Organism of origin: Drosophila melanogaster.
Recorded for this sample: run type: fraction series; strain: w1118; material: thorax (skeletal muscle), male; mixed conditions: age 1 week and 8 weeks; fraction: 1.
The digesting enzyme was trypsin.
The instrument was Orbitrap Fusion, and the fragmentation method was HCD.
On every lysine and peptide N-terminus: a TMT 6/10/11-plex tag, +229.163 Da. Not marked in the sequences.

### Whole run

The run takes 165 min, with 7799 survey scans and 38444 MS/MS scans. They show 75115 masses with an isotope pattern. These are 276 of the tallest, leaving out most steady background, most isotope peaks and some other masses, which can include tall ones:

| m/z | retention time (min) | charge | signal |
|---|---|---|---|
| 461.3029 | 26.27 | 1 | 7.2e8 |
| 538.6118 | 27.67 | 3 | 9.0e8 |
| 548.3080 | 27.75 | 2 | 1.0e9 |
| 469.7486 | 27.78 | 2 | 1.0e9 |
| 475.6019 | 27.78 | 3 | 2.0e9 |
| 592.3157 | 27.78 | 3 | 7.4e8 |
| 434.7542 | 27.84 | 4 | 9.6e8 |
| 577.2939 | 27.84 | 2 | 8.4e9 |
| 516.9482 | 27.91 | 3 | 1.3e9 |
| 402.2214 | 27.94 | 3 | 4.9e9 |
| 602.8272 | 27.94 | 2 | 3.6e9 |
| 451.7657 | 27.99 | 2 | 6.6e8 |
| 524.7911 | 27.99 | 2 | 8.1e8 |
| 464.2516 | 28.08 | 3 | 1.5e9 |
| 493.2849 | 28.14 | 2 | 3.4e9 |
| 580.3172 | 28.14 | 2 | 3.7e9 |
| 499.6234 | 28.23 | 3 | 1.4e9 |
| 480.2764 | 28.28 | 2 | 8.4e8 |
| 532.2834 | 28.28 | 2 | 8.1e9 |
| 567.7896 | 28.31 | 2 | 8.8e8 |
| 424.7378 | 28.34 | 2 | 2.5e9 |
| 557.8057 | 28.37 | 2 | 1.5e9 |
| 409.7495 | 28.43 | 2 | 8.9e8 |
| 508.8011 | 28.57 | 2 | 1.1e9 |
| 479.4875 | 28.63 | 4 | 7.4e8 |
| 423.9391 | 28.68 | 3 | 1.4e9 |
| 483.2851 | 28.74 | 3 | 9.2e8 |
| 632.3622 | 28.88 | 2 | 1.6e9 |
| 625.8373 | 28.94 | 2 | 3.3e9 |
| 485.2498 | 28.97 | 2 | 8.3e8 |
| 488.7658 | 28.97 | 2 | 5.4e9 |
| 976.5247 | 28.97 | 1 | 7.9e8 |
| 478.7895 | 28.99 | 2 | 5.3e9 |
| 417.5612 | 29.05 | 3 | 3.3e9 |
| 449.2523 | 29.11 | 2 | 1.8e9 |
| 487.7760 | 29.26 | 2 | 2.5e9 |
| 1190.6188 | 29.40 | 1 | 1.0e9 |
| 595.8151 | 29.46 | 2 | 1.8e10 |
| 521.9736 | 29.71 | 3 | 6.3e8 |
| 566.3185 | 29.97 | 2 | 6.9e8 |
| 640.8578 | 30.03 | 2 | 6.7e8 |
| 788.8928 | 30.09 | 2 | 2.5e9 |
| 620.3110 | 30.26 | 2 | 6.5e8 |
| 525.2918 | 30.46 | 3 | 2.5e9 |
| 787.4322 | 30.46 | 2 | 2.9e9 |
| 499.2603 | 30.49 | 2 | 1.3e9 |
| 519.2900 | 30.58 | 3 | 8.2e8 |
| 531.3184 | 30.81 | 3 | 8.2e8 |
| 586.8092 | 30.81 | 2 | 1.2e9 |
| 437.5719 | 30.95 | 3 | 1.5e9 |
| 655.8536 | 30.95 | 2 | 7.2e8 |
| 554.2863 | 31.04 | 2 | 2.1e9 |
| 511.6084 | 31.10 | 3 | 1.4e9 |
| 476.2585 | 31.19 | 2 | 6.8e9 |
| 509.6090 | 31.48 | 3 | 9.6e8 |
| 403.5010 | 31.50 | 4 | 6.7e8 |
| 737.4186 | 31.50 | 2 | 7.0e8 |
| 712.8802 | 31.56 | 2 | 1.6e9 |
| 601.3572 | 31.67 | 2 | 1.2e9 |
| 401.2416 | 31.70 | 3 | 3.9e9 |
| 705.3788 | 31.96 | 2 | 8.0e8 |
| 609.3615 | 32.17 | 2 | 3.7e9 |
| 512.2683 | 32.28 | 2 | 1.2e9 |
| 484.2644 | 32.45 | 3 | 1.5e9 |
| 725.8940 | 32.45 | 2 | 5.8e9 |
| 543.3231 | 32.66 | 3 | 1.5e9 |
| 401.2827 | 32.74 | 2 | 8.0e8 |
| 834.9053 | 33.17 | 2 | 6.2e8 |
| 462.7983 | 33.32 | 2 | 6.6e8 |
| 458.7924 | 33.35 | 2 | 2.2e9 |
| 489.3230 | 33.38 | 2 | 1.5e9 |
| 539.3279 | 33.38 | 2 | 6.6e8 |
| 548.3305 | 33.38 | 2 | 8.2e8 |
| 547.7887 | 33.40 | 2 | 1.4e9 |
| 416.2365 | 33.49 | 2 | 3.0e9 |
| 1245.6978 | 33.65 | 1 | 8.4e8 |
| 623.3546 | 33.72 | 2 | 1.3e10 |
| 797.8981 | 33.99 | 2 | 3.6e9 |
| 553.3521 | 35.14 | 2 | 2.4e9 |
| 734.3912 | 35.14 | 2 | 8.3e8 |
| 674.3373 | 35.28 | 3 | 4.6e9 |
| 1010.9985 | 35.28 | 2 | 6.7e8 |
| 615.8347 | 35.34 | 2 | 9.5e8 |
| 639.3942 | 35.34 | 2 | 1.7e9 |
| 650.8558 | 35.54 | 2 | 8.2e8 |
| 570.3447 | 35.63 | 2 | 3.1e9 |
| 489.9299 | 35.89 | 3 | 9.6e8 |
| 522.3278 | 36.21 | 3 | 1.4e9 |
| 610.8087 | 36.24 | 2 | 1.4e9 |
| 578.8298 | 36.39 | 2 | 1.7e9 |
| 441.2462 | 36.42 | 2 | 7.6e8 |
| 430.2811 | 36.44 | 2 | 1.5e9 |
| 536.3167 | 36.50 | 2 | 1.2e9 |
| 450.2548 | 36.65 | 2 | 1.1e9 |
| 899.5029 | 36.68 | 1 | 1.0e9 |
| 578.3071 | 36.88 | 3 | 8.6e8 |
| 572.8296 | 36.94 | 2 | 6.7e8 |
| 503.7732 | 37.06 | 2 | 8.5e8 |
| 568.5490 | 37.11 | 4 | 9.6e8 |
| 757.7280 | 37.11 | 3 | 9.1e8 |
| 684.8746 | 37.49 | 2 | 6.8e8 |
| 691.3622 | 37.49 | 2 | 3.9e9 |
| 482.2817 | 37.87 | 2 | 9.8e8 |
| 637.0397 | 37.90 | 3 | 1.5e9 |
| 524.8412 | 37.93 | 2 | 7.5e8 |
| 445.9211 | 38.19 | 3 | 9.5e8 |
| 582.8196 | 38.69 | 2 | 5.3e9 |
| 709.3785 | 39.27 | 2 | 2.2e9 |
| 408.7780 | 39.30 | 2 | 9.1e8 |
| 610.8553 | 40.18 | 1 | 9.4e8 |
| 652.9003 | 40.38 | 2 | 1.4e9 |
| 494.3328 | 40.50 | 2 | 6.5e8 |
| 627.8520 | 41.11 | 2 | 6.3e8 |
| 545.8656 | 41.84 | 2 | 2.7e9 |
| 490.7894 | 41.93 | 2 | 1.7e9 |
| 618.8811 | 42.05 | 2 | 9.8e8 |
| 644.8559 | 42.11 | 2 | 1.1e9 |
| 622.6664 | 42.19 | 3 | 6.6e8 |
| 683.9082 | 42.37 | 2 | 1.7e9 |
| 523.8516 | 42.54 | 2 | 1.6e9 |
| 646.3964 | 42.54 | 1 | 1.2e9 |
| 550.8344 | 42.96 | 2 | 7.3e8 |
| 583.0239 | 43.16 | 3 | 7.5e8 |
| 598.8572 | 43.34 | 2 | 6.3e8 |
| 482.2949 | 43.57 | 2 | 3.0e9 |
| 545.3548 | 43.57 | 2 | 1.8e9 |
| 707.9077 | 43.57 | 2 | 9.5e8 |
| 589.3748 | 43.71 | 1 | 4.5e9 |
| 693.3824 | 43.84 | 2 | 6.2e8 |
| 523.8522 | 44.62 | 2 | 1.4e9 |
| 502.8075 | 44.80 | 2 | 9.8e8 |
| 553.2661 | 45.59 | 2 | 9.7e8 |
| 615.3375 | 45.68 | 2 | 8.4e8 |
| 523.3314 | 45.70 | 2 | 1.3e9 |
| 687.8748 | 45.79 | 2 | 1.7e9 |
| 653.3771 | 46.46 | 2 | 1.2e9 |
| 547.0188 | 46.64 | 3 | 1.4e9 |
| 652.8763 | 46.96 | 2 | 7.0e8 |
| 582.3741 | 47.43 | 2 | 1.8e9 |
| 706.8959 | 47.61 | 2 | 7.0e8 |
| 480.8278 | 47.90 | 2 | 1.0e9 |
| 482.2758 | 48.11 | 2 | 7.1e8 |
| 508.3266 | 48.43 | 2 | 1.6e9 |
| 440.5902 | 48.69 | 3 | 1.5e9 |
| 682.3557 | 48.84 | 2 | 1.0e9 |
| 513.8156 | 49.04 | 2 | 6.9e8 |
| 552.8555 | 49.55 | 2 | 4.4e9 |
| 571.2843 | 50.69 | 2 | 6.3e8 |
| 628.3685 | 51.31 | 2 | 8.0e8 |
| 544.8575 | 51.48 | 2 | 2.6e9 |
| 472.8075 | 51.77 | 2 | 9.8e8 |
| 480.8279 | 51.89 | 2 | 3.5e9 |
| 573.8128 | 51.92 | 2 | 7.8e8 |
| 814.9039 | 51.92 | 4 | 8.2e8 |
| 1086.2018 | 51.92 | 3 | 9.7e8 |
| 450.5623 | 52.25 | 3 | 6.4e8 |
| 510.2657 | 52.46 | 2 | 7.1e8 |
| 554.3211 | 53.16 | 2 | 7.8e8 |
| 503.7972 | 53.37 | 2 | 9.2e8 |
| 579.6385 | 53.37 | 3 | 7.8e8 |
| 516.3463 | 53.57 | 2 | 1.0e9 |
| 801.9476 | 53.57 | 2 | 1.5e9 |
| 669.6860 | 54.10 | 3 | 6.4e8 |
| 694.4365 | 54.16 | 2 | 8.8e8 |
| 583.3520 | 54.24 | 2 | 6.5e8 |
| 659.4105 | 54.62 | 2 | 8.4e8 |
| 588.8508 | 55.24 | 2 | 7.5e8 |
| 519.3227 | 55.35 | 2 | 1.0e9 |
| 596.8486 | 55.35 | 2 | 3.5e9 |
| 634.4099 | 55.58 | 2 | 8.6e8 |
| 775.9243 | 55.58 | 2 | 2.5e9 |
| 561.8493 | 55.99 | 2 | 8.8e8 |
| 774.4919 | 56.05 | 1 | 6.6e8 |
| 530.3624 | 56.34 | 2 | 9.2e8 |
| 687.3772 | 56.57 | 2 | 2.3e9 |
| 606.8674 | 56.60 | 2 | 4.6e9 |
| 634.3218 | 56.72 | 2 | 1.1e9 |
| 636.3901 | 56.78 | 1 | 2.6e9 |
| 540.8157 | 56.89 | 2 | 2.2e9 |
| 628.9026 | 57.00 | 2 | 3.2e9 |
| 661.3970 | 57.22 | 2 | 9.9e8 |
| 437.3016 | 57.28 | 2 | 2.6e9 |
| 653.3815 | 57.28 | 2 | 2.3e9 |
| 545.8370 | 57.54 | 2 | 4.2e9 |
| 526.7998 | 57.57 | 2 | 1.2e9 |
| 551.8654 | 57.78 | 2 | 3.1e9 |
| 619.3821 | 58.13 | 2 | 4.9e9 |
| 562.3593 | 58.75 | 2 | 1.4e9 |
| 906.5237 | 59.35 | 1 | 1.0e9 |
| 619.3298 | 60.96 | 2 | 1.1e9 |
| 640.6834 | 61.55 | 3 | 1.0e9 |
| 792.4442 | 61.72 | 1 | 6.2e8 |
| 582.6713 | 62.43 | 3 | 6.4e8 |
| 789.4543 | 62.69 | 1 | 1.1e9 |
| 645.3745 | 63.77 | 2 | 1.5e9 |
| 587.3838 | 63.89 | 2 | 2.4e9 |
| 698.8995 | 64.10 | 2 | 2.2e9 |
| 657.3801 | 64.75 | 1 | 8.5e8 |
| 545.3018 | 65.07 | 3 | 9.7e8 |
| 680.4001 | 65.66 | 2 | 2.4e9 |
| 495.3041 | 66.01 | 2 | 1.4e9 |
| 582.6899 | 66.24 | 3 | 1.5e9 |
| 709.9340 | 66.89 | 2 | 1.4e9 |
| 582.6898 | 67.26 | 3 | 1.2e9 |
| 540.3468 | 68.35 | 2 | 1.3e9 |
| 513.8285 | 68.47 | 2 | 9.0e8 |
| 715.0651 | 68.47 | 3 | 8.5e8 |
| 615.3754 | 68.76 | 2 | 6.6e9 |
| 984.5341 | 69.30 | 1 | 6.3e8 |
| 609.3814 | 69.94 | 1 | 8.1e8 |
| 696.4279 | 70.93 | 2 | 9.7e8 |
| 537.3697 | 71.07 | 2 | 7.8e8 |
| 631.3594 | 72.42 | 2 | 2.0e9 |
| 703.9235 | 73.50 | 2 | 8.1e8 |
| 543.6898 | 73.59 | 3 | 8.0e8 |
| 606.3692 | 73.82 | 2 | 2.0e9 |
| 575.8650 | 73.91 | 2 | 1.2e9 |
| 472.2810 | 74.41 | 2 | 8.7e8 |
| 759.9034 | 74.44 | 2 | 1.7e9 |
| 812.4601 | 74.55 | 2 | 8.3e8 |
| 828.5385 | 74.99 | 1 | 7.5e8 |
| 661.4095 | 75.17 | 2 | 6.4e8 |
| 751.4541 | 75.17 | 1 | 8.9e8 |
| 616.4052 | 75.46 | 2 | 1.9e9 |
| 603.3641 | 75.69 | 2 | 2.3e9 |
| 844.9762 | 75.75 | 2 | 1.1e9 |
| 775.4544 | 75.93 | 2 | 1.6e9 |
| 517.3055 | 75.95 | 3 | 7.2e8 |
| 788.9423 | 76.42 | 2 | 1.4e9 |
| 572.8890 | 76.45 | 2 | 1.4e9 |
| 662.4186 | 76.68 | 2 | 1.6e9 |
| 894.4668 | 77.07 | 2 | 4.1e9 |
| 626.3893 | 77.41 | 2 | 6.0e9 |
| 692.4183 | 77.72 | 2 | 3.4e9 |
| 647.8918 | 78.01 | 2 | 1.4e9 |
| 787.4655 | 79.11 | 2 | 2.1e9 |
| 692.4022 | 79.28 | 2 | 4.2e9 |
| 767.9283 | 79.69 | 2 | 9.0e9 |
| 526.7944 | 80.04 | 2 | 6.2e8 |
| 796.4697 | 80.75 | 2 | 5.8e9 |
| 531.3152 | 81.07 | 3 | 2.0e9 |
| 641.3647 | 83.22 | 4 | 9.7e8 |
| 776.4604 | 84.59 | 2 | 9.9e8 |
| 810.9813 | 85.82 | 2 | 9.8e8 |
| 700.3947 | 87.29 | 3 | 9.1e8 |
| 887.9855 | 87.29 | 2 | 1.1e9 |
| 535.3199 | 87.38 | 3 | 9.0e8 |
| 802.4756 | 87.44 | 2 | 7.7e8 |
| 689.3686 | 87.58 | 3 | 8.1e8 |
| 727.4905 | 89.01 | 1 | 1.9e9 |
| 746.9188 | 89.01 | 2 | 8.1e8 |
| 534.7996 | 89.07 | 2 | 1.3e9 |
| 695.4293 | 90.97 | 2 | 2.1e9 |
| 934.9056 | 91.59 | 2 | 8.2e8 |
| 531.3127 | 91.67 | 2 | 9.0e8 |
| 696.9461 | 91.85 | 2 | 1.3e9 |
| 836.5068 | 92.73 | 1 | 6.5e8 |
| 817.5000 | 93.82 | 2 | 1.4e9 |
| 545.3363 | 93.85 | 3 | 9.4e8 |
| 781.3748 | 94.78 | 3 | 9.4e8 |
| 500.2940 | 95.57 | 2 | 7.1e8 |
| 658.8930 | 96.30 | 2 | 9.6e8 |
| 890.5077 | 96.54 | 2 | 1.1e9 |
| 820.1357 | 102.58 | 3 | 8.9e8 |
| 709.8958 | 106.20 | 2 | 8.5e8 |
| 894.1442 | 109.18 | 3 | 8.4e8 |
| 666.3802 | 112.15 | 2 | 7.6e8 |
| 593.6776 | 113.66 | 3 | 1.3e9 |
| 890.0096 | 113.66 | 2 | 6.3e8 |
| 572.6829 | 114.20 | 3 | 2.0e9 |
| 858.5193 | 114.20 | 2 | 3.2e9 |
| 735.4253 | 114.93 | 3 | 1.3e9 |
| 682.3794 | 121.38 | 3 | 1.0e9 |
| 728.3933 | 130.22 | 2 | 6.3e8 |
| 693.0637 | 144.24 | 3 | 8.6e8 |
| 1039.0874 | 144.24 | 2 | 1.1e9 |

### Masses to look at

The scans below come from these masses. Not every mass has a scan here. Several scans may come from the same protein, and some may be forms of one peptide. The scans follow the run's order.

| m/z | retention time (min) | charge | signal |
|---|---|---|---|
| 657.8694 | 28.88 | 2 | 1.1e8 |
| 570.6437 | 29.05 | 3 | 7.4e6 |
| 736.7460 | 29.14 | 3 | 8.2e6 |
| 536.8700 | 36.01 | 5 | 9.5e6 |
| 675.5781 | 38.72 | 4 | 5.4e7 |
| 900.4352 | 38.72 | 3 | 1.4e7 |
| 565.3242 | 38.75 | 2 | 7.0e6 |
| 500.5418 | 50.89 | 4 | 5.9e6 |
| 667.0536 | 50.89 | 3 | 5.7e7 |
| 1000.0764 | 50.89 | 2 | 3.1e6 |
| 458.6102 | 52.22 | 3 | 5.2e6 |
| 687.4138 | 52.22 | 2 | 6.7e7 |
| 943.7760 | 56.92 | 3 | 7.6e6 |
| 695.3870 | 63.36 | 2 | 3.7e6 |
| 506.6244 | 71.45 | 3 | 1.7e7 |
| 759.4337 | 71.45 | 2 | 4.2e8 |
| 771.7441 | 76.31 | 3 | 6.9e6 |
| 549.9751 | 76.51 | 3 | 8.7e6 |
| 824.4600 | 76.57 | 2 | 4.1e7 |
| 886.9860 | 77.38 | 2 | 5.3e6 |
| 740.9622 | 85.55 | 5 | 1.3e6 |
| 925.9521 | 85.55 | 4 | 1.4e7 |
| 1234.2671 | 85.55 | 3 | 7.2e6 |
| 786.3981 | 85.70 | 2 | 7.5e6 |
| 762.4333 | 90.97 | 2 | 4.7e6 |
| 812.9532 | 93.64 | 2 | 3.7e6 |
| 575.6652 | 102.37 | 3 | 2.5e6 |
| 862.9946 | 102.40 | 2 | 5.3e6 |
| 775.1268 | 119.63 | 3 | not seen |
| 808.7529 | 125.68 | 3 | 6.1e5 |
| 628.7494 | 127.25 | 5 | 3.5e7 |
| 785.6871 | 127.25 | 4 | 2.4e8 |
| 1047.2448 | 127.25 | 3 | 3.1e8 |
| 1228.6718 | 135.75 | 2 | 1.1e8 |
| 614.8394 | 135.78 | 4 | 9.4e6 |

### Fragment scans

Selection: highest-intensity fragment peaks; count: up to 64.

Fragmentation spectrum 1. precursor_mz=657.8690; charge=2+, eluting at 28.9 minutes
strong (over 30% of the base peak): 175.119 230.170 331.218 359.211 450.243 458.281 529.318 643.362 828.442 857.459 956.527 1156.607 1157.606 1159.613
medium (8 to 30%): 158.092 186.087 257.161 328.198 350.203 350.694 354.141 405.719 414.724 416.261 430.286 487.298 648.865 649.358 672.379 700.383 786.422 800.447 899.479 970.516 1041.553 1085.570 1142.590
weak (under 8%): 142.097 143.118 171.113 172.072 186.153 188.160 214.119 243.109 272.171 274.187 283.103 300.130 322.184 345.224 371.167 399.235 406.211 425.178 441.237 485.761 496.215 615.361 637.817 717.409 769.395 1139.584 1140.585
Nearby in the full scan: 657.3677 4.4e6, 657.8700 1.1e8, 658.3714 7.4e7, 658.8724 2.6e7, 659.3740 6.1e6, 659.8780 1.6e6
Ranking: {"EVANGQAAAVR": 0.99}
Fragment annotation:
175.119	y1
274.187	y2
345.224	y3
416.261	y4
487.298	y5
615.361	y6
672.379	y7
786.422	y8
857.459	y9
956.527	y10
359.211	b1
458.281	b2
529.318	b3
643.362	b4
700.383	b5
828.442	b6
899.479	b7
970.516	b8
1041.553	b9
158.092	y1-NH3
257.161	y2-NH3
328.198	y3-NH3
399.235	y4-NH3
769.395	y8-NH3
331.218	a1
430.286	a2
800.447	a6
648.865	precursor-H2O++
649.358	precursor-NH3++
143.118	VA-CO internal
171.113	VA internal
172.072	NG internal
186.087	AN internal
214.119	AAA internal
243.109	ANG internal
300.130	NGQ internal
371.167	ANGQ internal
230.170	cleaved tag

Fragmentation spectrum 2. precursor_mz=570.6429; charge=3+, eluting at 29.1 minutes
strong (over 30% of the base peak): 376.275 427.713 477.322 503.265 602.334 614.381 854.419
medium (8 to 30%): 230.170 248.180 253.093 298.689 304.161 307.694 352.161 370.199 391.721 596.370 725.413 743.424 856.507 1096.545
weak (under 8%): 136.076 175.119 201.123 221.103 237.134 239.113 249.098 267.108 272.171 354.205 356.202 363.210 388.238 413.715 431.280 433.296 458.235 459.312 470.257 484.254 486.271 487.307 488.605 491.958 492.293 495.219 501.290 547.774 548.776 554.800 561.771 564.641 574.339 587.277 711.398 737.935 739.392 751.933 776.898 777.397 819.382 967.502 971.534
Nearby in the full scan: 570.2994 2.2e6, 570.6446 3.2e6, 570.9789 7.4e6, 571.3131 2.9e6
Ranking: {"GTDVHDIEHTK": 0.99}
Fragment annotation:
376.275	y1
477.322	y2
614.381	y3
307.694	y3++
743.424	y4
856.507	y5
971.534	y6
486.271	y6++
554.800	y7++
388.238	b2
503.265	b3
602.334	b4
739.392	b5
370.199	b5++
854.419	b6
427.713	b6++
967.502	b7
484.254	b7++
1096.545	b8
548.776	b8++
459.312	y2-H2O
596.370	y3-H2O
298.689	y3-H2O++
725.413	y4-H2O
363.210	y4-H2O++
574.339	a4
711.398	a5
564.641	precursor-H2O+++
221.103	HT-H2O internal
237.134	VH internal
239.113	HT internal
249.098	EH-H2O internal
253.093	HD internal
267.108	EH internal
352.161	DVH internal
495.219	HDIE internal
230.170	cleaved tag

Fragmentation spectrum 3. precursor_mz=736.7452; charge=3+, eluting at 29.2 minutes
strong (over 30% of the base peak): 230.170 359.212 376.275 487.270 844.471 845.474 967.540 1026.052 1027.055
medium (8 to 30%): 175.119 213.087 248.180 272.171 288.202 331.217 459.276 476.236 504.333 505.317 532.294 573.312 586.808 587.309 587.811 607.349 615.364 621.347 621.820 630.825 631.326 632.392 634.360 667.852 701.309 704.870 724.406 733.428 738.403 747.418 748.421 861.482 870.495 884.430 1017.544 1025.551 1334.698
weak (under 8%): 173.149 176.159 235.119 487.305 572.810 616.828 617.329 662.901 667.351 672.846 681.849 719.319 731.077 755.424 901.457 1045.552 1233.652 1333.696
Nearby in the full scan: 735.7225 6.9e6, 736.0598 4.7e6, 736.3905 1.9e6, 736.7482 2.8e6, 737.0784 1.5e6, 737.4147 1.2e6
Ranking: {"EQPNGEKPHVEEK": 0.99}
Fragment annotation:
376.275	y1
505.317	y2
634.360	y3
733.428	y4
870.495	y5
967.540	y6
662.901	y7++
861.482	y11++
359.212	b1
487.270	b2
884.430	b6
621.347	b7++
738.403	b9++
487.305	y2-H2O
617.329	y3-NH3
747.418	y9-NH3++
331.217	a1
459.276	a2
755.424	PNGEK internal
230.170	cleaved tag

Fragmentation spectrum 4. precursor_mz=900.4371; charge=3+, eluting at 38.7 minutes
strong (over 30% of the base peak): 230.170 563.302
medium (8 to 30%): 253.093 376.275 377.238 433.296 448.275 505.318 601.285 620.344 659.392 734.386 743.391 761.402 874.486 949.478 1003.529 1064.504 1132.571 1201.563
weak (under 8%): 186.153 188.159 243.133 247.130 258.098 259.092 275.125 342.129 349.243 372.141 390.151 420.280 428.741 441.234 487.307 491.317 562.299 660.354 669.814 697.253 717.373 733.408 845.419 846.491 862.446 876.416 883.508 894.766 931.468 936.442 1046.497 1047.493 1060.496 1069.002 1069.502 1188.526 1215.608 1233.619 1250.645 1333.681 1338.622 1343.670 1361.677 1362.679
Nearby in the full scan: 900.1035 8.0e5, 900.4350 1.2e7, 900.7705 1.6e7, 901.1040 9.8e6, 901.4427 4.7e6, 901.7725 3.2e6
Ranking: {"FADPTIEETQHHDSQNDEK": 0.99}
Fragment annotation:
376.275	y1
505.318	y2
620.344	y3
734.386	y4
862.446	y5
949.478	y6
1064.504	y7
1201.563	y8
601.285	y8++
1338.622	y9
669.814	y9++
1069.002	y16++
377.238	b1
448.275	b2
563.302	b3
660.354	b4
761.402	b5
874.486	b6
1003.529	b7
1132.571	b8
1233.619	b9
1361.677	b10
487.307	y2-H2O
845.419	y5-NH3
931.468	y6-H2O
1046.497	y7-H2O
1060.496	y16-NH3++
743.391	b5-H2O
1215.608	b9-H2O
1343.670	b10-H2O
349.243	a1
420.280	a2
733.408	a5
846.491	a6
1333.681	a10
894.766	precursor-NH3+++
243.133	IE internal
247.130	HH-CO internal
253.093	HD internal
259.092	EE internal
275.125	HH internal
390.151	HHD internal
441.234	PTIE internal
230.170	cleaved tag
1047.493	y7-H2O iso1
1069.502	y16++ iso1
1362.679	b10 iso1

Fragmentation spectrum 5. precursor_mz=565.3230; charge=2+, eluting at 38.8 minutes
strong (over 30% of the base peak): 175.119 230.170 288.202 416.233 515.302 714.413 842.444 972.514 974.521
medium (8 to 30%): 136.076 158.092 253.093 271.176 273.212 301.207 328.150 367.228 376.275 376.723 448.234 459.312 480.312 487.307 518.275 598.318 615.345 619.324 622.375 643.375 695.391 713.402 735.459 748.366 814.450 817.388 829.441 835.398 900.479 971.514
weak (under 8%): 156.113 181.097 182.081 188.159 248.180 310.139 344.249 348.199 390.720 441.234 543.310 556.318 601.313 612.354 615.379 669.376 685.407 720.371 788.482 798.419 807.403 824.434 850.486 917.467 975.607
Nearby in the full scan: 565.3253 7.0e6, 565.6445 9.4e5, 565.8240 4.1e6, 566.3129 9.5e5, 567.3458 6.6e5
Ranking: {"ADVPTEIR": 0.99}
Fragment annotation:
175.119	y1
288.202	y2
615.345	y5
714.413	y6
829.441	y7
301.207	b1
416.233	b2
515.302	b3
612.354	b4
713.402	b5
842.444	b6
158.092	y1-NH3
271.176	y2-NH3
598.318	y5-NH3
695.391	b5-H2O
824.434	b6-H2O
273.212	a1
487.307	a3
685.407	a5
814.450	a6
556.318	precursor-H2O++
310.139	PTE-H2O internal
328.150	PTE internal
441.234	PTEI internal
230.170	cleaved tag

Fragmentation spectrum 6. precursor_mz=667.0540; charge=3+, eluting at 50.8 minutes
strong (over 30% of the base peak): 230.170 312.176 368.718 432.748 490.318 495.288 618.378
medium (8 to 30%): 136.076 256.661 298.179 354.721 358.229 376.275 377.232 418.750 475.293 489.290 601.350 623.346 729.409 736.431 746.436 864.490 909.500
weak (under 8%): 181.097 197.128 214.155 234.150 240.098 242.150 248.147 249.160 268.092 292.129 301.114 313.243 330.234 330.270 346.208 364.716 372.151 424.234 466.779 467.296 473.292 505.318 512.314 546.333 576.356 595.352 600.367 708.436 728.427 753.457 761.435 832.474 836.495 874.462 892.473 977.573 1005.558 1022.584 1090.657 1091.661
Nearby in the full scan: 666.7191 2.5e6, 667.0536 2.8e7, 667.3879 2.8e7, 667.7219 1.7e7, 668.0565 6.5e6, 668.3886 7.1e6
Ranking: {"QHQLQILYQQNK": 0.99}
Fragment annotation:
376.275	y1
490.318	y2
618.378	y3
746.436	y4
909.500	y5
1022.584	y6
358.229	b1
495.288	b2
248.147	b2++
623.346	b3
312.176	b3++
736.431	b4
368.718	b4++
864.490	b5
432.748	b5++
977.573	b6
489.290	b6++
1090.657	b7
473.292	y2-NH3
600.367	y3-H2O
601.350	y3-NH3
728.427	y4-H2O
729.409	y4-NH3
892.473	y5-NH3
1005.558	y6-NH3
424.234	b5-NH3++
330.234	a1
467.296	a2
595.352	a3
708.436	a4
836.495	a5
214.155	QL-CO internal
242.150	QL internal
292.129	YQ internal
136.076	immonium Y
230.170	cleaved tag
1091.661	b7 iso1

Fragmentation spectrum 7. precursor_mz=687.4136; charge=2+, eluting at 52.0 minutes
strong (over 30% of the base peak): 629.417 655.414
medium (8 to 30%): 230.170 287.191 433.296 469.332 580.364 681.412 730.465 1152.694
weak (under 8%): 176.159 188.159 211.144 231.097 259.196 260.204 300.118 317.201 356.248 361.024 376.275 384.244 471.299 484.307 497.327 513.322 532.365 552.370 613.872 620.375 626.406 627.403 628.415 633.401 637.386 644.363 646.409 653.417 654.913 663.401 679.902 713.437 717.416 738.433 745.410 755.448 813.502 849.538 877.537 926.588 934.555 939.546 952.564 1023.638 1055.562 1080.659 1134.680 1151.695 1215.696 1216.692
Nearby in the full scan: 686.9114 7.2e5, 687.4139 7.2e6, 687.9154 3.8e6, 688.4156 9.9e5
Ranking: {"GPLM[+15.9949]TPVGK": 0.99}
Fragment annotation:
376.275	y1
433.296	y2
532.365	y3
629.417	y4
730.465	y5
287.191	b1
384.244	b2
497.327	b3
644.363	b4
745.410	b5
713.437	y5-NH3
813.502	y6-CH4SO
926.588	y7-CH4SO
1023.638	y8-CH4SO
580.364	b4-CH4SO
681.412	b5-CH4SO
877.537	b7-CH4SO
934.555	b8-CH4SO
259.196	a1
356.248	a2
469.332	a3
717.416	a5
655.414	precursor-CH4SO++
230.170	cleaved tag

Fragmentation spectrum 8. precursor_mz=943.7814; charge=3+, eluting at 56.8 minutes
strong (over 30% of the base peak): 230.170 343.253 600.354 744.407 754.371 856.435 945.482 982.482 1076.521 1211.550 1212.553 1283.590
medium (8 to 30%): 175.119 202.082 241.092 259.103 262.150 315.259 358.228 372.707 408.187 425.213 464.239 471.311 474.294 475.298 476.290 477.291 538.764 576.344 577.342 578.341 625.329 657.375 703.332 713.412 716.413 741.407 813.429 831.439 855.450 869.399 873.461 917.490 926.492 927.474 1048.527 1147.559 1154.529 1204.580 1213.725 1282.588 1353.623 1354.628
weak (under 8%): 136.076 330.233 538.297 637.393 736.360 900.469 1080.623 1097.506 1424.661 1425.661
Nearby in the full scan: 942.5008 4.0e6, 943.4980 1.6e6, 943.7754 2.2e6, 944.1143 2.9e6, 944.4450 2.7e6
Ranking: {"QLEGSSNMAGNSAAAGGDIDESLYSR": 0.90}
Fragment annotation:
175.119	y1
262.150	y2
425.213	y3
538.297	y4
625.329	y5
754.371	y6
869.399	y7
982.482	y8
1097.506	y9
1154.529	y10
1211.550	y11
1282.588	y12
1353.623	y13
1424.661	y14
358.228	b1
471.311	b2
600.354	b3
657.375	b4
744.407	b5
831.439	b6
945.482	b7
1076.521	b8
1147.559	b9
1204.580	b10
408.187	y3-NH3
736.360	y6-H2O
813.429	b6-H2O
927.474	b7-H2O
330.233	a1
716.413	a5
917.490	a7
1048.527	a8
202.082	SN internal
241.092	GNS-H2O internal
259.103	GNS internal
136.076	immonium Y
230.170	cleaved tag
1212.553	y11 iso1
1283.590	y12 iso1
1354.628	y13 iso1
1425.661	y14 iso1

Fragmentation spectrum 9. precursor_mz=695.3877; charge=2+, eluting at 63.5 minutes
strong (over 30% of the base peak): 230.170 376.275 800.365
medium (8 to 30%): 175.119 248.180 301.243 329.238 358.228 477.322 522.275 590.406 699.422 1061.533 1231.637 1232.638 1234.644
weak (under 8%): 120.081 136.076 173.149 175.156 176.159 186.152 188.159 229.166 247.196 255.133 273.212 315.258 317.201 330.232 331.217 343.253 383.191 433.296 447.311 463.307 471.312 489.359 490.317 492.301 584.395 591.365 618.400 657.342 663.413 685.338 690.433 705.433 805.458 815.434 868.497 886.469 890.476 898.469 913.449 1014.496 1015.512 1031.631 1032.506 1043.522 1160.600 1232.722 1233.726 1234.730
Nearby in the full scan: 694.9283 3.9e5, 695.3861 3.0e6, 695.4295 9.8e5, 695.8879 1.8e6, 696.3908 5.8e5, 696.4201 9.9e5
Ranking: {"EYYTVEK": 0.25}
Fragment annotation:
376.275	y1
705.433	y4
868.497	y5
522.275	b2
685.338	b3
1014.496	b6
331.217	a1
657.342	a3
136.076	immonium Y
230.170	cleaved tag

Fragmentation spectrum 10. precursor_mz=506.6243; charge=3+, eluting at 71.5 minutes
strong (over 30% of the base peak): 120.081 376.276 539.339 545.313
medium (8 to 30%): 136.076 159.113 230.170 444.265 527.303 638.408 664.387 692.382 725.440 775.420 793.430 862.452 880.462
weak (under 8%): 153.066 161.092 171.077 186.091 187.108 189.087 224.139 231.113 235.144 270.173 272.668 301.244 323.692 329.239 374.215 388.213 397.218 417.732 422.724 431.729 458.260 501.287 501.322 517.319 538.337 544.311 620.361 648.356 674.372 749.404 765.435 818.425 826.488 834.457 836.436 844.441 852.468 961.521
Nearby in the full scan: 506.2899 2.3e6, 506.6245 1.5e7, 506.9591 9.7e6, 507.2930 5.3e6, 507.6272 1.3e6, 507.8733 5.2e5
Ranking: {"VDTFTSVYK": 0.99}
Fragment annotation:
376.276	y1
539.339	y2
270.173	y2++
638.408	y3
725.440	y4
826.488	y5
397.218	y8+++
329.239	b1
444.265	b2
545.313	b3
692.382	b4
793.430	b5
880.462	b6
527.303	b3-H2O
674.372	b4-H2O
775.420	b5-H2O
862.452	b6-H2O
961.521	b7-H2O
301.244	a1
517.319	a3
664.387	a4
765.435	a5
852.468	a6
159.113	SV-CO internal
161.092	TS-CO internal
171.077	TS-H2O internal
187.108	SV internal
189.087	TS internal
120.081	immonium F
136.076	immonium Y
230.170	cleaved tag

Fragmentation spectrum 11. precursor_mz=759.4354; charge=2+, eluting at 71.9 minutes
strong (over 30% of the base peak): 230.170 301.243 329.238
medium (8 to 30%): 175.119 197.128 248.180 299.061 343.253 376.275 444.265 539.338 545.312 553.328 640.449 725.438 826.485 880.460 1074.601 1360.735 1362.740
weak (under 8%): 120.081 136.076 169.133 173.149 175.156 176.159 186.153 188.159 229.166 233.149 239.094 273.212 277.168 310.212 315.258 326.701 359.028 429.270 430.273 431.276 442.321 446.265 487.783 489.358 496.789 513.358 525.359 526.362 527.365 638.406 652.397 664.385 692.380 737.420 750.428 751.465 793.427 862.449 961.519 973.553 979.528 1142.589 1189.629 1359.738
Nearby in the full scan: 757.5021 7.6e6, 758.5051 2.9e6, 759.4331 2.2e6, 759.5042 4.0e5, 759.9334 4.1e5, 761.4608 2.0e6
The same neutral mass as scan 10, in a different charge state and at about the same time. Recurring here: scan 10's b4, b5, b6, y1, y2, y3, y4 and y5.
Ranking: {"VDTFTSVYK": 0.99}
Fragment annotation:
376.275	y1
539.338	y2
638.406	y3
725.438	y4
826.485	y5
973.553	y6
1074.601	y7
1189.629	y8
329.238	b1
444.265	b2
545.312	b3
692.380	b4
793.427	b5
880.460	b6
979.528	b7
1142.589	b8
862.449	b6-H2O
961.519	b7-H2O
301.243	a1
664.385	a4
750.428	precursor-H2O++
120.081	immonium F
136.076	immonium Y
230.170	cleaved tag

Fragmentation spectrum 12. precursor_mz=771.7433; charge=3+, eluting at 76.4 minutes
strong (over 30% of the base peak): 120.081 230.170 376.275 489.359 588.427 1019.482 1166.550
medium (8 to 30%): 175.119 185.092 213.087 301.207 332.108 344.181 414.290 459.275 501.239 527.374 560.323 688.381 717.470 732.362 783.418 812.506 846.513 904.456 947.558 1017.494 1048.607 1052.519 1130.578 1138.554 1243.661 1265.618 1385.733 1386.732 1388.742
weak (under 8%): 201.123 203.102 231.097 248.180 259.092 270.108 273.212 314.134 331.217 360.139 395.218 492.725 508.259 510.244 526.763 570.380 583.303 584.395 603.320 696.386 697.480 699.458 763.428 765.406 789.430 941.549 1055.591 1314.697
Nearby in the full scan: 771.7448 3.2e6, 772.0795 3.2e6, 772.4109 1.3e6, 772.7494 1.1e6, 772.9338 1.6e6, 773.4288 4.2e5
Ranking: {"TQTQTDDFVTTEEVLK": 0.99}
Fragment annotation:
376.275	y1
489.359	y2
588.427	y3
717.470	y4
846.513	y5
947.558	y6
1048.607	y7
331.217	b1
459.275	b2
560.323	b3
688.381	b4
789.430	b5
904.456	b6
1019.482	b7
1166.550	b8
1265.618	b9
699.458	y4-H2O
696.386	y10-H2O++
1138.554	a8
185.092	TT-H2O internal
201.123	VT internal
203.102	TT internal
213.087	TE-H2O internal
231.097	TE internal
259.092	EE internal
332.108	TDD internal
360.139	TEE internal
120.081	immonium F
230.170	cleaved tag
Likely also present: ALLGLDENLNSR (2+, m/z 772.44): y1 175.119, b2 414.290, b3 527.374, b4 584.395, y5 603.320, b5 697.480, y6 732.362, b6 812.506, b7 941.549, y9 1017.494, b8 1055.591, y10 1130.578, y11 1243.661

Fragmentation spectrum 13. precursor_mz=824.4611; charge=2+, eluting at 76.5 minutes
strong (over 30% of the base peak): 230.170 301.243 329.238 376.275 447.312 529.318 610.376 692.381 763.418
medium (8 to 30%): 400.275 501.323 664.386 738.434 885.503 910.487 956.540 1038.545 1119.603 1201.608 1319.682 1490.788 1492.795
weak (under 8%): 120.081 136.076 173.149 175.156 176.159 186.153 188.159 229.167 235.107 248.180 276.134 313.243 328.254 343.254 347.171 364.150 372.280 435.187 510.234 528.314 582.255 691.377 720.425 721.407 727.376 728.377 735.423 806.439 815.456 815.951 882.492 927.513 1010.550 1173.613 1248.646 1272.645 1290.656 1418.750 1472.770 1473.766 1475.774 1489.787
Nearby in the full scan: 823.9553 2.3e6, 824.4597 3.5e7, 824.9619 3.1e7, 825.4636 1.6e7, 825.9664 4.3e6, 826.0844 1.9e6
Ranking: {"VAEYAFQYAK": 0.99}
Fragment annotation:
376.275	y1
447.312	y2
610.376	y3
738.434	y4
885.503	y5
956.540	y6
1119.603	y7
1248.646	y8
1319.682	y9
329.238	b1
400.275	b2
529.318	b3
692.381	b4
763.418	b5
910.487	b6
1038.545	b7
1201.608	b8
1272.645	b9
720.425	y4-H2O
721.407	y4-NH3
301.243	a1
372.280	a2
501.323	a3
664.386	a4
735.423	a5
882.492	a6
1010.550	a7
1173.613	a8
815.456	precursor-H2O++
815.951	precursor-NH3++
235.107	YA internal
276.134	FQ internal
347.171	AFQ internal
364.150	AEY internal
435.187	AEYA internal
510.234	YAFQ internal
120.081	immonium F
136.076	immonium Y
230.170	cleaved tag

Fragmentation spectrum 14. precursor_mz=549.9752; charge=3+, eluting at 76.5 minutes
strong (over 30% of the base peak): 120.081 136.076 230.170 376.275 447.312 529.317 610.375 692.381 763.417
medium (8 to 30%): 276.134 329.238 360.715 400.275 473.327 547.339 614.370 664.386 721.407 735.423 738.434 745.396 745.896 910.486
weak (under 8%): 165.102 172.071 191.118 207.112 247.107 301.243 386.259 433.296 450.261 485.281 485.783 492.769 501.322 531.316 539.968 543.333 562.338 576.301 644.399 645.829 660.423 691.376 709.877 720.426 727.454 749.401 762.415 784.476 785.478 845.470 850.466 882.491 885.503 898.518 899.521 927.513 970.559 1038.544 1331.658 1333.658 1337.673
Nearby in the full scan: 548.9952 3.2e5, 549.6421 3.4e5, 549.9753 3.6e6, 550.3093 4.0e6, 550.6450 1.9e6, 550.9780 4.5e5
The same neutral mass as scan 13, in a different charge state and at about the same time. Shared peaks include that scan's b5, b6, b7, y1, y2, y3, y4 and y5.
Ranking: {"VAEYAFQYAK": 0.99}
Fragment annotation:
376.275	y1
447.312	y2
610.375	y3
738.434	y4
885.503	y5
329.238	b1
400.275	b2
529.317	b3
692.381	b4
763.417	b5
910.486	b6
1038.544	b7
720.426	y4-H2O
721.407	y4-NH3
301.243	a1
501.322	a3
664.386	a4
735.423	a5
882.491	a6
276.134	FQ internal
120.081	immonium F
136.076	immonium Y
230.170	cleaved tag

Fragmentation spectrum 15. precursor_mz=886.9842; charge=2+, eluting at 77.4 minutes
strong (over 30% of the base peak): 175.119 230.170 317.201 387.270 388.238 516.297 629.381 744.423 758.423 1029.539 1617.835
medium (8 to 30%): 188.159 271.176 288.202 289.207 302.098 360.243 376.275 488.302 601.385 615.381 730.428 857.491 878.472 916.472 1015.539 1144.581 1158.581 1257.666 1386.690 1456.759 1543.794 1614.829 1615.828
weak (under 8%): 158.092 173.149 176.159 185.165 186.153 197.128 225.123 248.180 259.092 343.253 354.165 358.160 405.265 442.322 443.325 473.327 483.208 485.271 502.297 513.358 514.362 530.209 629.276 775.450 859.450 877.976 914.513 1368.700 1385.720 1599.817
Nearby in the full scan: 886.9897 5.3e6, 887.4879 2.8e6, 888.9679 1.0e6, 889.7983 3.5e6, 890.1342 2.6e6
Ranking: {"SAQLEVGDEIDVIR": 0.99}
Fragment annotation:
175.119	y1
288.202	y2
387.270	y3
502.297	y4
615.381	y5
744.423	y6
859.450	y7
916.472	y8
1015.539	y9
1144.581	y10
1257.666	y11
1385.720	y12
1456.759	y13
317.201	b1
388.238	b2
516.297	b3
629.381	b4
758.423	b5
857.491	b6
914.513	b7
1029.539	b8
1158.581	b9
1386.690	b11
158.092	y1-NH3
271.176	y2-NH3
485.271	y4-NH3
289.207	a1
360.243	a2
488.302	a3
601.385	a4
730.428	a5
877.976	precursor-H2O++
878.472	precursor-NH3++
302.098	GDE internal
358.160	DEI internal
230.170	cleaved tag

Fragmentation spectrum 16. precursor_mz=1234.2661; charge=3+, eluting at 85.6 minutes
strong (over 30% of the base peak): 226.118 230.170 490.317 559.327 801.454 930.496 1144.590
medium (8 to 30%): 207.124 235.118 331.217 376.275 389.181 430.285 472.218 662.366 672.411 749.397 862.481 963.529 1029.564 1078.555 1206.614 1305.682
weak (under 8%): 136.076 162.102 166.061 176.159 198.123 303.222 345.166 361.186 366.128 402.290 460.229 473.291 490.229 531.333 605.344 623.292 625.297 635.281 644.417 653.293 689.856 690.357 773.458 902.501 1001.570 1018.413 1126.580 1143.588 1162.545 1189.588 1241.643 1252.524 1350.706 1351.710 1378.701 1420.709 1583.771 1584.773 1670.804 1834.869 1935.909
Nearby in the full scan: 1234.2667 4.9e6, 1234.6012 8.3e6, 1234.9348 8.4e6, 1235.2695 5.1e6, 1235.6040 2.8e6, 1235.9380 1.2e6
Ranking: {"TVELEEVDPHPQYTYSYDVQDTLSGDNK": 0.99}
Fragment annotation:
376.275	y1
490.317	y2
605.344	y3
662.366	y4
749.397	y5
862.481	y6
963.529	y7
1078.555	y8
1206.614	y9
1305.682	y10
1420.709	y11
1583.771	y12
1670.804	y13
331.217	b1
430.285	b2
559.327	b3
672.411	b4
801.454	b5
930.496	b6
1029.564	b7
1144.590	b8
1241.643	b9
1378.701	b10
689.856	b10++
473.291	y2-NH3
1189.588	y9-NH3
1126.580	b8-H2O
303.222	a1
402.290	a2
531.333	a3
644.417	a4
773.458	a5
902.501	a6
1001.570	a7
1350.706	a10
198.123	PQ-CO internal
207.124	PH-CO internal
226.118	PQ internal
235.118	PH internal
366.128	SYD internal
389.181	PQY internal
460.229	PHPQ internal
490.229	PQYT internal
623.292	PHPQY internal
653.293	PQYTY internal
136.076	immonium Y
230.170	cleaved tag
690.357	b10++ iso1
1351.710	a10 iso1
1584.773	y12 iso1

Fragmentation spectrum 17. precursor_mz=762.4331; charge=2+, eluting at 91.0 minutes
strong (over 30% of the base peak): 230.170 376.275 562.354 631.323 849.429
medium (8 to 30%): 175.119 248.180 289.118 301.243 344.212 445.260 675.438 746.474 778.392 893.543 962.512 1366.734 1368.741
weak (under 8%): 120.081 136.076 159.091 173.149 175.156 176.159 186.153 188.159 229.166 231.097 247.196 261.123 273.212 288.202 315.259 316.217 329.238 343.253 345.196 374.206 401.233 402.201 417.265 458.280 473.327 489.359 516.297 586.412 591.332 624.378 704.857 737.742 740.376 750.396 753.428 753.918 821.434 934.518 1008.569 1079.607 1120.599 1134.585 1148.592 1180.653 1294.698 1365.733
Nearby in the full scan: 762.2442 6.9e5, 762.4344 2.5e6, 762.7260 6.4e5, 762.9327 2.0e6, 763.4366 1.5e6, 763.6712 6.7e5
Ranking: {"NTADFALWK": 0.99}
Fragment annotation:
376.275	y1
562.354	y2
675.438	y3
746.474	y4
893.543	y5
1008.569	y6
1079.607	y7
1180.653	y8
344.212	b1
445.260	b2
516.297	b3
631.323	b4
778.392	b5
849.429	b6
962.512	b7
1148.592	b8
316.217	a1
417.265	a2
750.396	a5
821.434	a6
934.518	a7
1120.599	a8
753.428	precursor-H2O++
753.918	precursor-NH3++
120.081	immonium F
159.091	immonium W
230.170	cleaved tag

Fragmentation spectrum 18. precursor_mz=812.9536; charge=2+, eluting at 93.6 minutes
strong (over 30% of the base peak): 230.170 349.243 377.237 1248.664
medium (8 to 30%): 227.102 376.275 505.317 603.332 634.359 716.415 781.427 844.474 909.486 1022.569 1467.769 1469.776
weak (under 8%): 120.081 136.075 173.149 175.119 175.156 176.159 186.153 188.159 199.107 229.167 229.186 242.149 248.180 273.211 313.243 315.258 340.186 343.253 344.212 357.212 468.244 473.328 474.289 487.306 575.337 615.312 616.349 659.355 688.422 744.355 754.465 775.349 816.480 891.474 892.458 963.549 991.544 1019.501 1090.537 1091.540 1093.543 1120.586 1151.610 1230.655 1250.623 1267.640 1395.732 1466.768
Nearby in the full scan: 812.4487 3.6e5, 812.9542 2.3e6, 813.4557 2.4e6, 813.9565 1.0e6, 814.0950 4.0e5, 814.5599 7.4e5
Ranking: {"FPEIQFEEK": 0.99}
Fragment annotation:
376.275	y1
505.317	y2
634.359	y3
781.427	y4
909.486	y5
1022.569	y6
1151.610	y7
1248.664	y8
377.237	b1
474.289	b2
603.332	b3
716.415	b4
844.474	b5
991.544	b6
1120.586	b7
487.306	y2-H2O
616.349	y3-H2O
891.474	y5-H2O
892.458	y5-NH3
1230.655	y8-H2O
349.243	a1
575.337	a3
688.422	a4
816.480	a5
963.549	a6
199.107	PE-CO internal
227.102	PE internal
242.149	IQ internal
340.186	PEI internal
468.244	PEIQ internal
615.312	PEIQF internal
744.355	PEIQFE internal
120.081	immonium F
230.170	cleaved tag

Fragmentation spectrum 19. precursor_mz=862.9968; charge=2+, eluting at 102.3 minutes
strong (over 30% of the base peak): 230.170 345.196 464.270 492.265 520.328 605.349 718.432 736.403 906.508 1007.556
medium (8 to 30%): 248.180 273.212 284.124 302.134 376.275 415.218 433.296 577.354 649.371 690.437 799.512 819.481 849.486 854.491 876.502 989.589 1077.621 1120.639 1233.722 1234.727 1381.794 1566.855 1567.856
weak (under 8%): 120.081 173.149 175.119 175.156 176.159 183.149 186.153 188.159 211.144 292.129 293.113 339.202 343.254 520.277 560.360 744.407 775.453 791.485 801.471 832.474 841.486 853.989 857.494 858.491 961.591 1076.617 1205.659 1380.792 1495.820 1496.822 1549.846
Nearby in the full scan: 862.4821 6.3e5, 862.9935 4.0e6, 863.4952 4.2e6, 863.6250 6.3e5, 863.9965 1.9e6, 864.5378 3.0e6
Ranking: {"DFLLTGLSESGK": 0.99}
Fragment annotation:
376.275	y1
433.296	y2
520.328	y3
649.371	y4
736.403	y5
849.486	y6
906.508	y7
1007.556	y8
1120.639	y9
1233.722	y10
1380.792	y11
345.196	b1
492.265	b2
605.349	b3
718.432	b4
819.481	b5
876.502	b6
989.589	b7
1076.617	b8
1205.659	b9
801.471	b5-H2O
858.491	b6-H2O
464.270	a2
577.354	a3
690.437	a4
791.485	a5
961.591	a7
853.989	precursor-H2O++
120.081	immonium F
230.170	cleaved tag
854.491	precursor-H2O++ iso1
1077.621	b8 iso1
1234.727	y10 iso1
1381.794	y11 iso1

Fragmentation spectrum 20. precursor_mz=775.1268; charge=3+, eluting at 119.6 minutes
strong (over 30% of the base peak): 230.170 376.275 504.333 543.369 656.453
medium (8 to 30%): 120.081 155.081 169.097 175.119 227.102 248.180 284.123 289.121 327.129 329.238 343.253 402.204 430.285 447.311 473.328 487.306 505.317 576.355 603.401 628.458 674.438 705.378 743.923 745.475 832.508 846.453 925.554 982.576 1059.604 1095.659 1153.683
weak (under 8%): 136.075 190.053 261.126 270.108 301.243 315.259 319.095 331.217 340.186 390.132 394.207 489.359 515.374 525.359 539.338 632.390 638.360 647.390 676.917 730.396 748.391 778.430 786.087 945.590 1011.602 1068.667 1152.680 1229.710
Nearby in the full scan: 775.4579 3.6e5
Ranking: {"VTLIPGDGIGPEISAAVQK": 0.99}
Fragment annotation:
376.275	y1
504.333	y2
603.401	y3
674.438	y4
745.475	y5
832.508	y6
945.590	y7
329.238	b1
430.285	b2
543.369	b3
656.453	b4
925.554	b7
982.576	b8
1095.659	b9
1152.680	b10
487.306	y2-NH3
1153.683	y9-H2O
525.359	b3-H2O
301.243	a1
515.374	a3
628.458	a4
155.081	PG internal
227.102	PE internal
270.108	PGD internal
284.123	GPE internal
327.129	PGDG internal
340.186	PEI internal
230.170	cleaved tag

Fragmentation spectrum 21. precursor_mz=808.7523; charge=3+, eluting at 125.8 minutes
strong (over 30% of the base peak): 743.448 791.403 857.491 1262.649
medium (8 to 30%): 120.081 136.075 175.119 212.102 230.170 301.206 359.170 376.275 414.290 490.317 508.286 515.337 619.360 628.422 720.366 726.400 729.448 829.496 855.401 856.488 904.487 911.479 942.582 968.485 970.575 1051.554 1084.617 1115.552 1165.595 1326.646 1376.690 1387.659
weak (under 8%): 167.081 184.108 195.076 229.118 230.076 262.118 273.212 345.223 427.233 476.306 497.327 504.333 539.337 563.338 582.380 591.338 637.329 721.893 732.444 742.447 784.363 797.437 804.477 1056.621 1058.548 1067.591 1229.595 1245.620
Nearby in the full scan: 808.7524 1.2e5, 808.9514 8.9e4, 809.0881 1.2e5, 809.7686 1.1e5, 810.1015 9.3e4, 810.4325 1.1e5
Ranking: {"FVSYANFNLDEYIENK": 0.90}
Fragment annotation:
376.275	y1
490.317	y2
619.360	y3
732.444	y4
476.306	b2
563.338	b3
726.400	b4
797.437	b5
911.479	b6
1058.548	b7
120.081	immonium F
136.075	immonium Y
230.170	cleaved tag

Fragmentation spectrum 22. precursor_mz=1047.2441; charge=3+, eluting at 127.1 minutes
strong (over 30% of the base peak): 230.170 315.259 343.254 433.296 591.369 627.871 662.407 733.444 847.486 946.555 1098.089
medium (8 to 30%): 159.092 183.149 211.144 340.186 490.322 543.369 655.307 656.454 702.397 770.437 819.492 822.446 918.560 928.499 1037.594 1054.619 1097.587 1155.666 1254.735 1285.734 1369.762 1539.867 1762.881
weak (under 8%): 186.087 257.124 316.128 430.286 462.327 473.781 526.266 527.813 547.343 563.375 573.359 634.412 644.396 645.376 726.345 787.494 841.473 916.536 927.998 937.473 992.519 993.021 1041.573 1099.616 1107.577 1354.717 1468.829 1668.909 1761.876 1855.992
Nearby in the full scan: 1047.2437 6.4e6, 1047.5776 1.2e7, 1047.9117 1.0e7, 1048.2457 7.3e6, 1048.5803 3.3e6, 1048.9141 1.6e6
Ranking: {"IFTAANVPIEWEAVDVTPVRGPDGK": 0.99}
Fragment annotation:
433.296	y2
645.376	y4
702.397	y5
1054.619	y8
527.813	y8++
1155.666	y9
1254.735	y10
627.871	y10++
1369.762	y11
1468.829	y12
1539.867	y13
770.437	y13++
1668.909	y14
927.998	y15++
992.519	y16++
1097.587	y18++
343.254	b1
490.322	b2
591.369	b3
662.407	b4
733.444	b5
847.486	b6
946.555	b7
1285.734	b10
841.473	y6-NH3
1037.594	y8-NH3
573.359	b3-H2O
644.396	b4-H2O
315.259	a1
462.327	a2
563.375	a3
634.412	a4
819.492	a6
918.560	a7
1041.573	precursor-NH3+++
183.149	PI-CO internal
186.087	AN internal
211.144	PI internal
257.124	AAN internal
316.128	EW internal
340.186	PIE internal
526.266	PIEW internal
655.307	PIEWE internal
726.345	PIEWEA internal
159.092	immonium W
230.170	cleaved tag
928.499	y15++ iso1
993.021	y16++ iso1
1098.089	y18++ iso1

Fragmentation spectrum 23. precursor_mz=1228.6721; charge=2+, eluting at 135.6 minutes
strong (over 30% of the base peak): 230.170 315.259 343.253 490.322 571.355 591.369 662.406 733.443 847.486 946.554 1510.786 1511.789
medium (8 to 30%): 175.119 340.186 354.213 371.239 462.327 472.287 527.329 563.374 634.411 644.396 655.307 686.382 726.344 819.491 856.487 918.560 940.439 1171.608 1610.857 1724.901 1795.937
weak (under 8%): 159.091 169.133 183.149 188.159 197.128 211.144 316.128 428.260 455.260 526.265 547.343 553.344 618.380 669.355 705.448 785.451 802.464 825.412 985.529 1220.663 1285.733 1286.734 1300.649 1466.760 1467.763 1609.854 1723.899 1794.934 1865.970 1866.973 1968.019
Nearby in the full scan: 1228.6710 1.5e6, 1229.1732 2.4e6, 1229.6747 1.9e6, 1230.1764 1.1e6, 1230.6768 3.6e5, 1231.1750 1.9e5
Compared with scan 22, this peptide measures about 683.38 Da lighter. Recurring here: that scan's b1, b2, b3, b4, b5, b6, b7 and b10. Shifted by that mass: scan 22's y8 to 371.239 (y3 here), y9 to 472.287 (y4 here), y10 to 571.355 (y5 here), y11 to 686.382 (y6 here), y12 to 785.451 (y7 here).
Ranking: {"IFTAANVPIEWEAVDVTPVR": 0.99}
Fragment annotation:
175.119	y1
371.239	y3
472.287	y4
571.355	y5
686.382	y6
785.451	y7
856.487	y8
985.529	y9
1171.608	y10
1300.649	y11
1510.786	y13
1609.854	y14
1723.899	y15
1794.934	y16
1865.970	y17
343.253	b1
490.322	b2
591.369	b3
662.406	b4
733.443	b5
847.486	b6
946.554	b7
1285.733	b10
354.213	y3-NH3
455.260	y4-NH3
553.344	y5-H2O
669.355	y6-NH3
644.396	b4-H2O
1968.019	b16-NH3
315.259	a1
462.327	a2
563.374	a3
634.411	a4
705.448	a5
819.491	a6
918.560	a7
169.133	VP-CO internal
183.149	PI-CO internal
197.128	VP internal
211.144	PI internal
316.128	EW internal
340.186	PIE internal
526.265	PIEW internal
655.307	PIEWE internal
726.344	PIEWEA internal
159.091	immonium W
230.170	cleaved tag
1286.734	b10 iso1
1511.789	y13 iso1
1610.857	y14 iso1
1724.901	y15 iso1
1795.937	y16 iso1
1866.973	y17 iso1

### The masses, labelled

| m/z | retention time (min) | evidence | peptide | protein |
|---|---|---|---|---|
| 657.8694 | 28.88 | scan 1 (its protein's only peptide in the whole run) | EVANGQAAAVR | Letm1 (rests on one peptide) |
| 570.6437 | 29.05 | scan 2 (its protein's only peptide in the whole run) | GTDVHDIEHTK | Naam (rests on one peptide) |
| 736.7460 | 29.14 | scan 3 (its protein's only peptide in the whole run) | EQPNGEKPHVEEK | Uncharacterized protein, isoform A (Q9VDI5) (rests on one peptide) |
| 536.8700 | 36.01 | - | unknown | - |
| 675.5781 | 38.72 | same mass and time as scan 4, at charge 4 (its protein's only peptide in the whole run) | FADPTIEETQHHDSQNDEK | kcc (rests on one peptide) |
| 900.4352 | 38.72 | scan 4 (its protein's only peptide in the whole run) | FADPTIEETQHHDSQNDEK | kcc (rests on one peptide) |
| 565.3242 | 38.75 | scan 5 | ADVPTEIR | GH03748p1 (Q9VXJ7) |
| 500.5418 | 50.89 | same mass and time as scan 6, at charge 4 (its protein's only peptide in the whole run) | QHQLQILYQQNK | Zasp66 (rests on one peptide) |
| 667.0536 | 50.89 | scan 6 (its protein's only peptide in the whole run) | QHQLQILYQQNK | Zasp66 (rests on one peptide) |
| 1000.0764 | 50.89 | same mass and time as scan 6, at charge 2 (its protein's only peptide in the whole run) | QHQLQILYQQNK | Zasp66 (rests on one peptide) |
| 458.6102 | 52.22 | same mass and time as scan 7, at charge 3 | GPLM[+15.9949]TPVGK | Idh3a |
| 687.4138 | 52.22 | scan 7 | GPLM[+15.9949]TPVGK | Idh3a |
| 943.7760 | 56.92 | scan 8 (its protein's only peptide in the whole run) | QLEGSSNMAGNSAAAGGDIDESLYSR | Uba1 (rests on one peptide) |
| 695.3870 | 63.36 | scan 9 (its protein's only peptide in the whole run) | EYYTVEK (only a guess) | ACXE, if the peptide is right (rests on one peptide) |
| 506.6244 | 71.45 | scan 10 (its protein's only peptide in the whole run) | VDTFTSVYK | RpS7 (rests on one peptide) |
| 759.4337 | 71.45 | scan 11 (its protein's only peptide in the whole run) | VDTFTSVYK | RpS7 (rests on one peptide) |
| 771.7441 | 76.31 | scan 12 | TQTQTDDFVTTEEVLK | GH03748p1 (Q9VXJ7) |
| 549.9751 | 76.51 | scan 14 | VAEYAFQYAK | Idh3a |
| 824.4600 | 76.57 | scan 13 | VAEYAFQYAK | Idh3a |
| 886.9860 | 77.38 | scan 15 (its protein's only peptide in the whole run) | SAQLEVGDEIDVIR | MIP05919p (Q9VAX9) (rests on one peptide) |
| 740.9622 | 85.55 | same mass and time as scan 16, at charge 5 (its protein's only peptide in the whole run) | TVELEEVDPHPQYTYSYDVQDTLSGDNK | Ccp84Ae (rests on one peptide) |
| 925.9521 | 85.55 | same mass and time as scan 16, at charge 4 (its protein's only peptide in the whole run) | TVELEEVDPHPQYTYSYDVQDTLSGDNK | Ccp84Ae (rests on one peptide) |
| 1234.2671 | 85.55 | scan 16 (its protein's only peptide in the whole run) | TVELEEVDPHPQYTYSYDVQDTLSGDNK | Ccp84Ae (rests on one peptide) |
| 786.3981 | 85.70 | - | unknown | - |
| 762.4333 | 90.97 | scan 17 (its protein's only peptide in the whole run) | NTADFALWK | CysRS-m (rests on one peptide) |
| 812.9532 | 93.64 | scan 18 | FPEIQFEEK | Idh3a |
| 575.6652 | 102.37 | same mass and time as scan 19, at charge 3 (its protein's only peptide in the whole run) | DFLLTGLSESGK | Signal recognition particle receptor subunit beta (Q6IDG2) (rests on one peptide) |
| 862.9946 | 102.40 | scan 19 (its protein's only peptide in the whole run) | DFLLTGLSESGK | Signal recognition particle receptor subunit beta (Q6IDG2) (rests on one peptide) |
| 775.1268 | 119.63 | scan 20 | VTLIPGDGIGPEISAAVQK | Idh3a |
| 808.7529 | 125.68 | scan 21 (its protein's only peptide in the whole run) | FVSYANFNLDEYIENK | CG9154 (rests on one peptide) |
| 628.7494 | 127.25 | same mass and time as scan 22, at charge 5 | IFTAANVPIEWEAVDVTPVRGPDGK | Idh3a |
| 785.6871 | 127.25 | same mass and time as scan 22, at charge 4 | IFTAANVPIEWEAVDVTPVRGPDGK | Idh3a |
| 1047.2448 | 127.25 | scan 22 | IFTAANVPIEWEAVDVTPVRGPDGK | Idh3a |
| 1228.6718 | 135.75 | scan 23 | IFTAANVPIEWEAVDVTPVR | Idh3a |
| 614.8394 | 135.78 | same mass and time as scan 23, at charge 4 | IFTAANVPIEWEAVDVTPVR | Idh3a |

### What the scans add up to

- Scans 5 and 12: 2 peptides of GH03748p1 (Dmel\CG42353, Q9VXJ7). These scans cover residues 185-200 and 488-495 of its 1022 residues.
- Scans 7, 13, 14, 18, 20, 22 and 23: 6 peptides of Probable isocitrate dehydrogenase [NAD] subunit alpha, mitochondrial (Idh3a, Q9VWH4). These scans cover residues 50-93, 113-121, 195-204 and 238-246 of its 377 residues.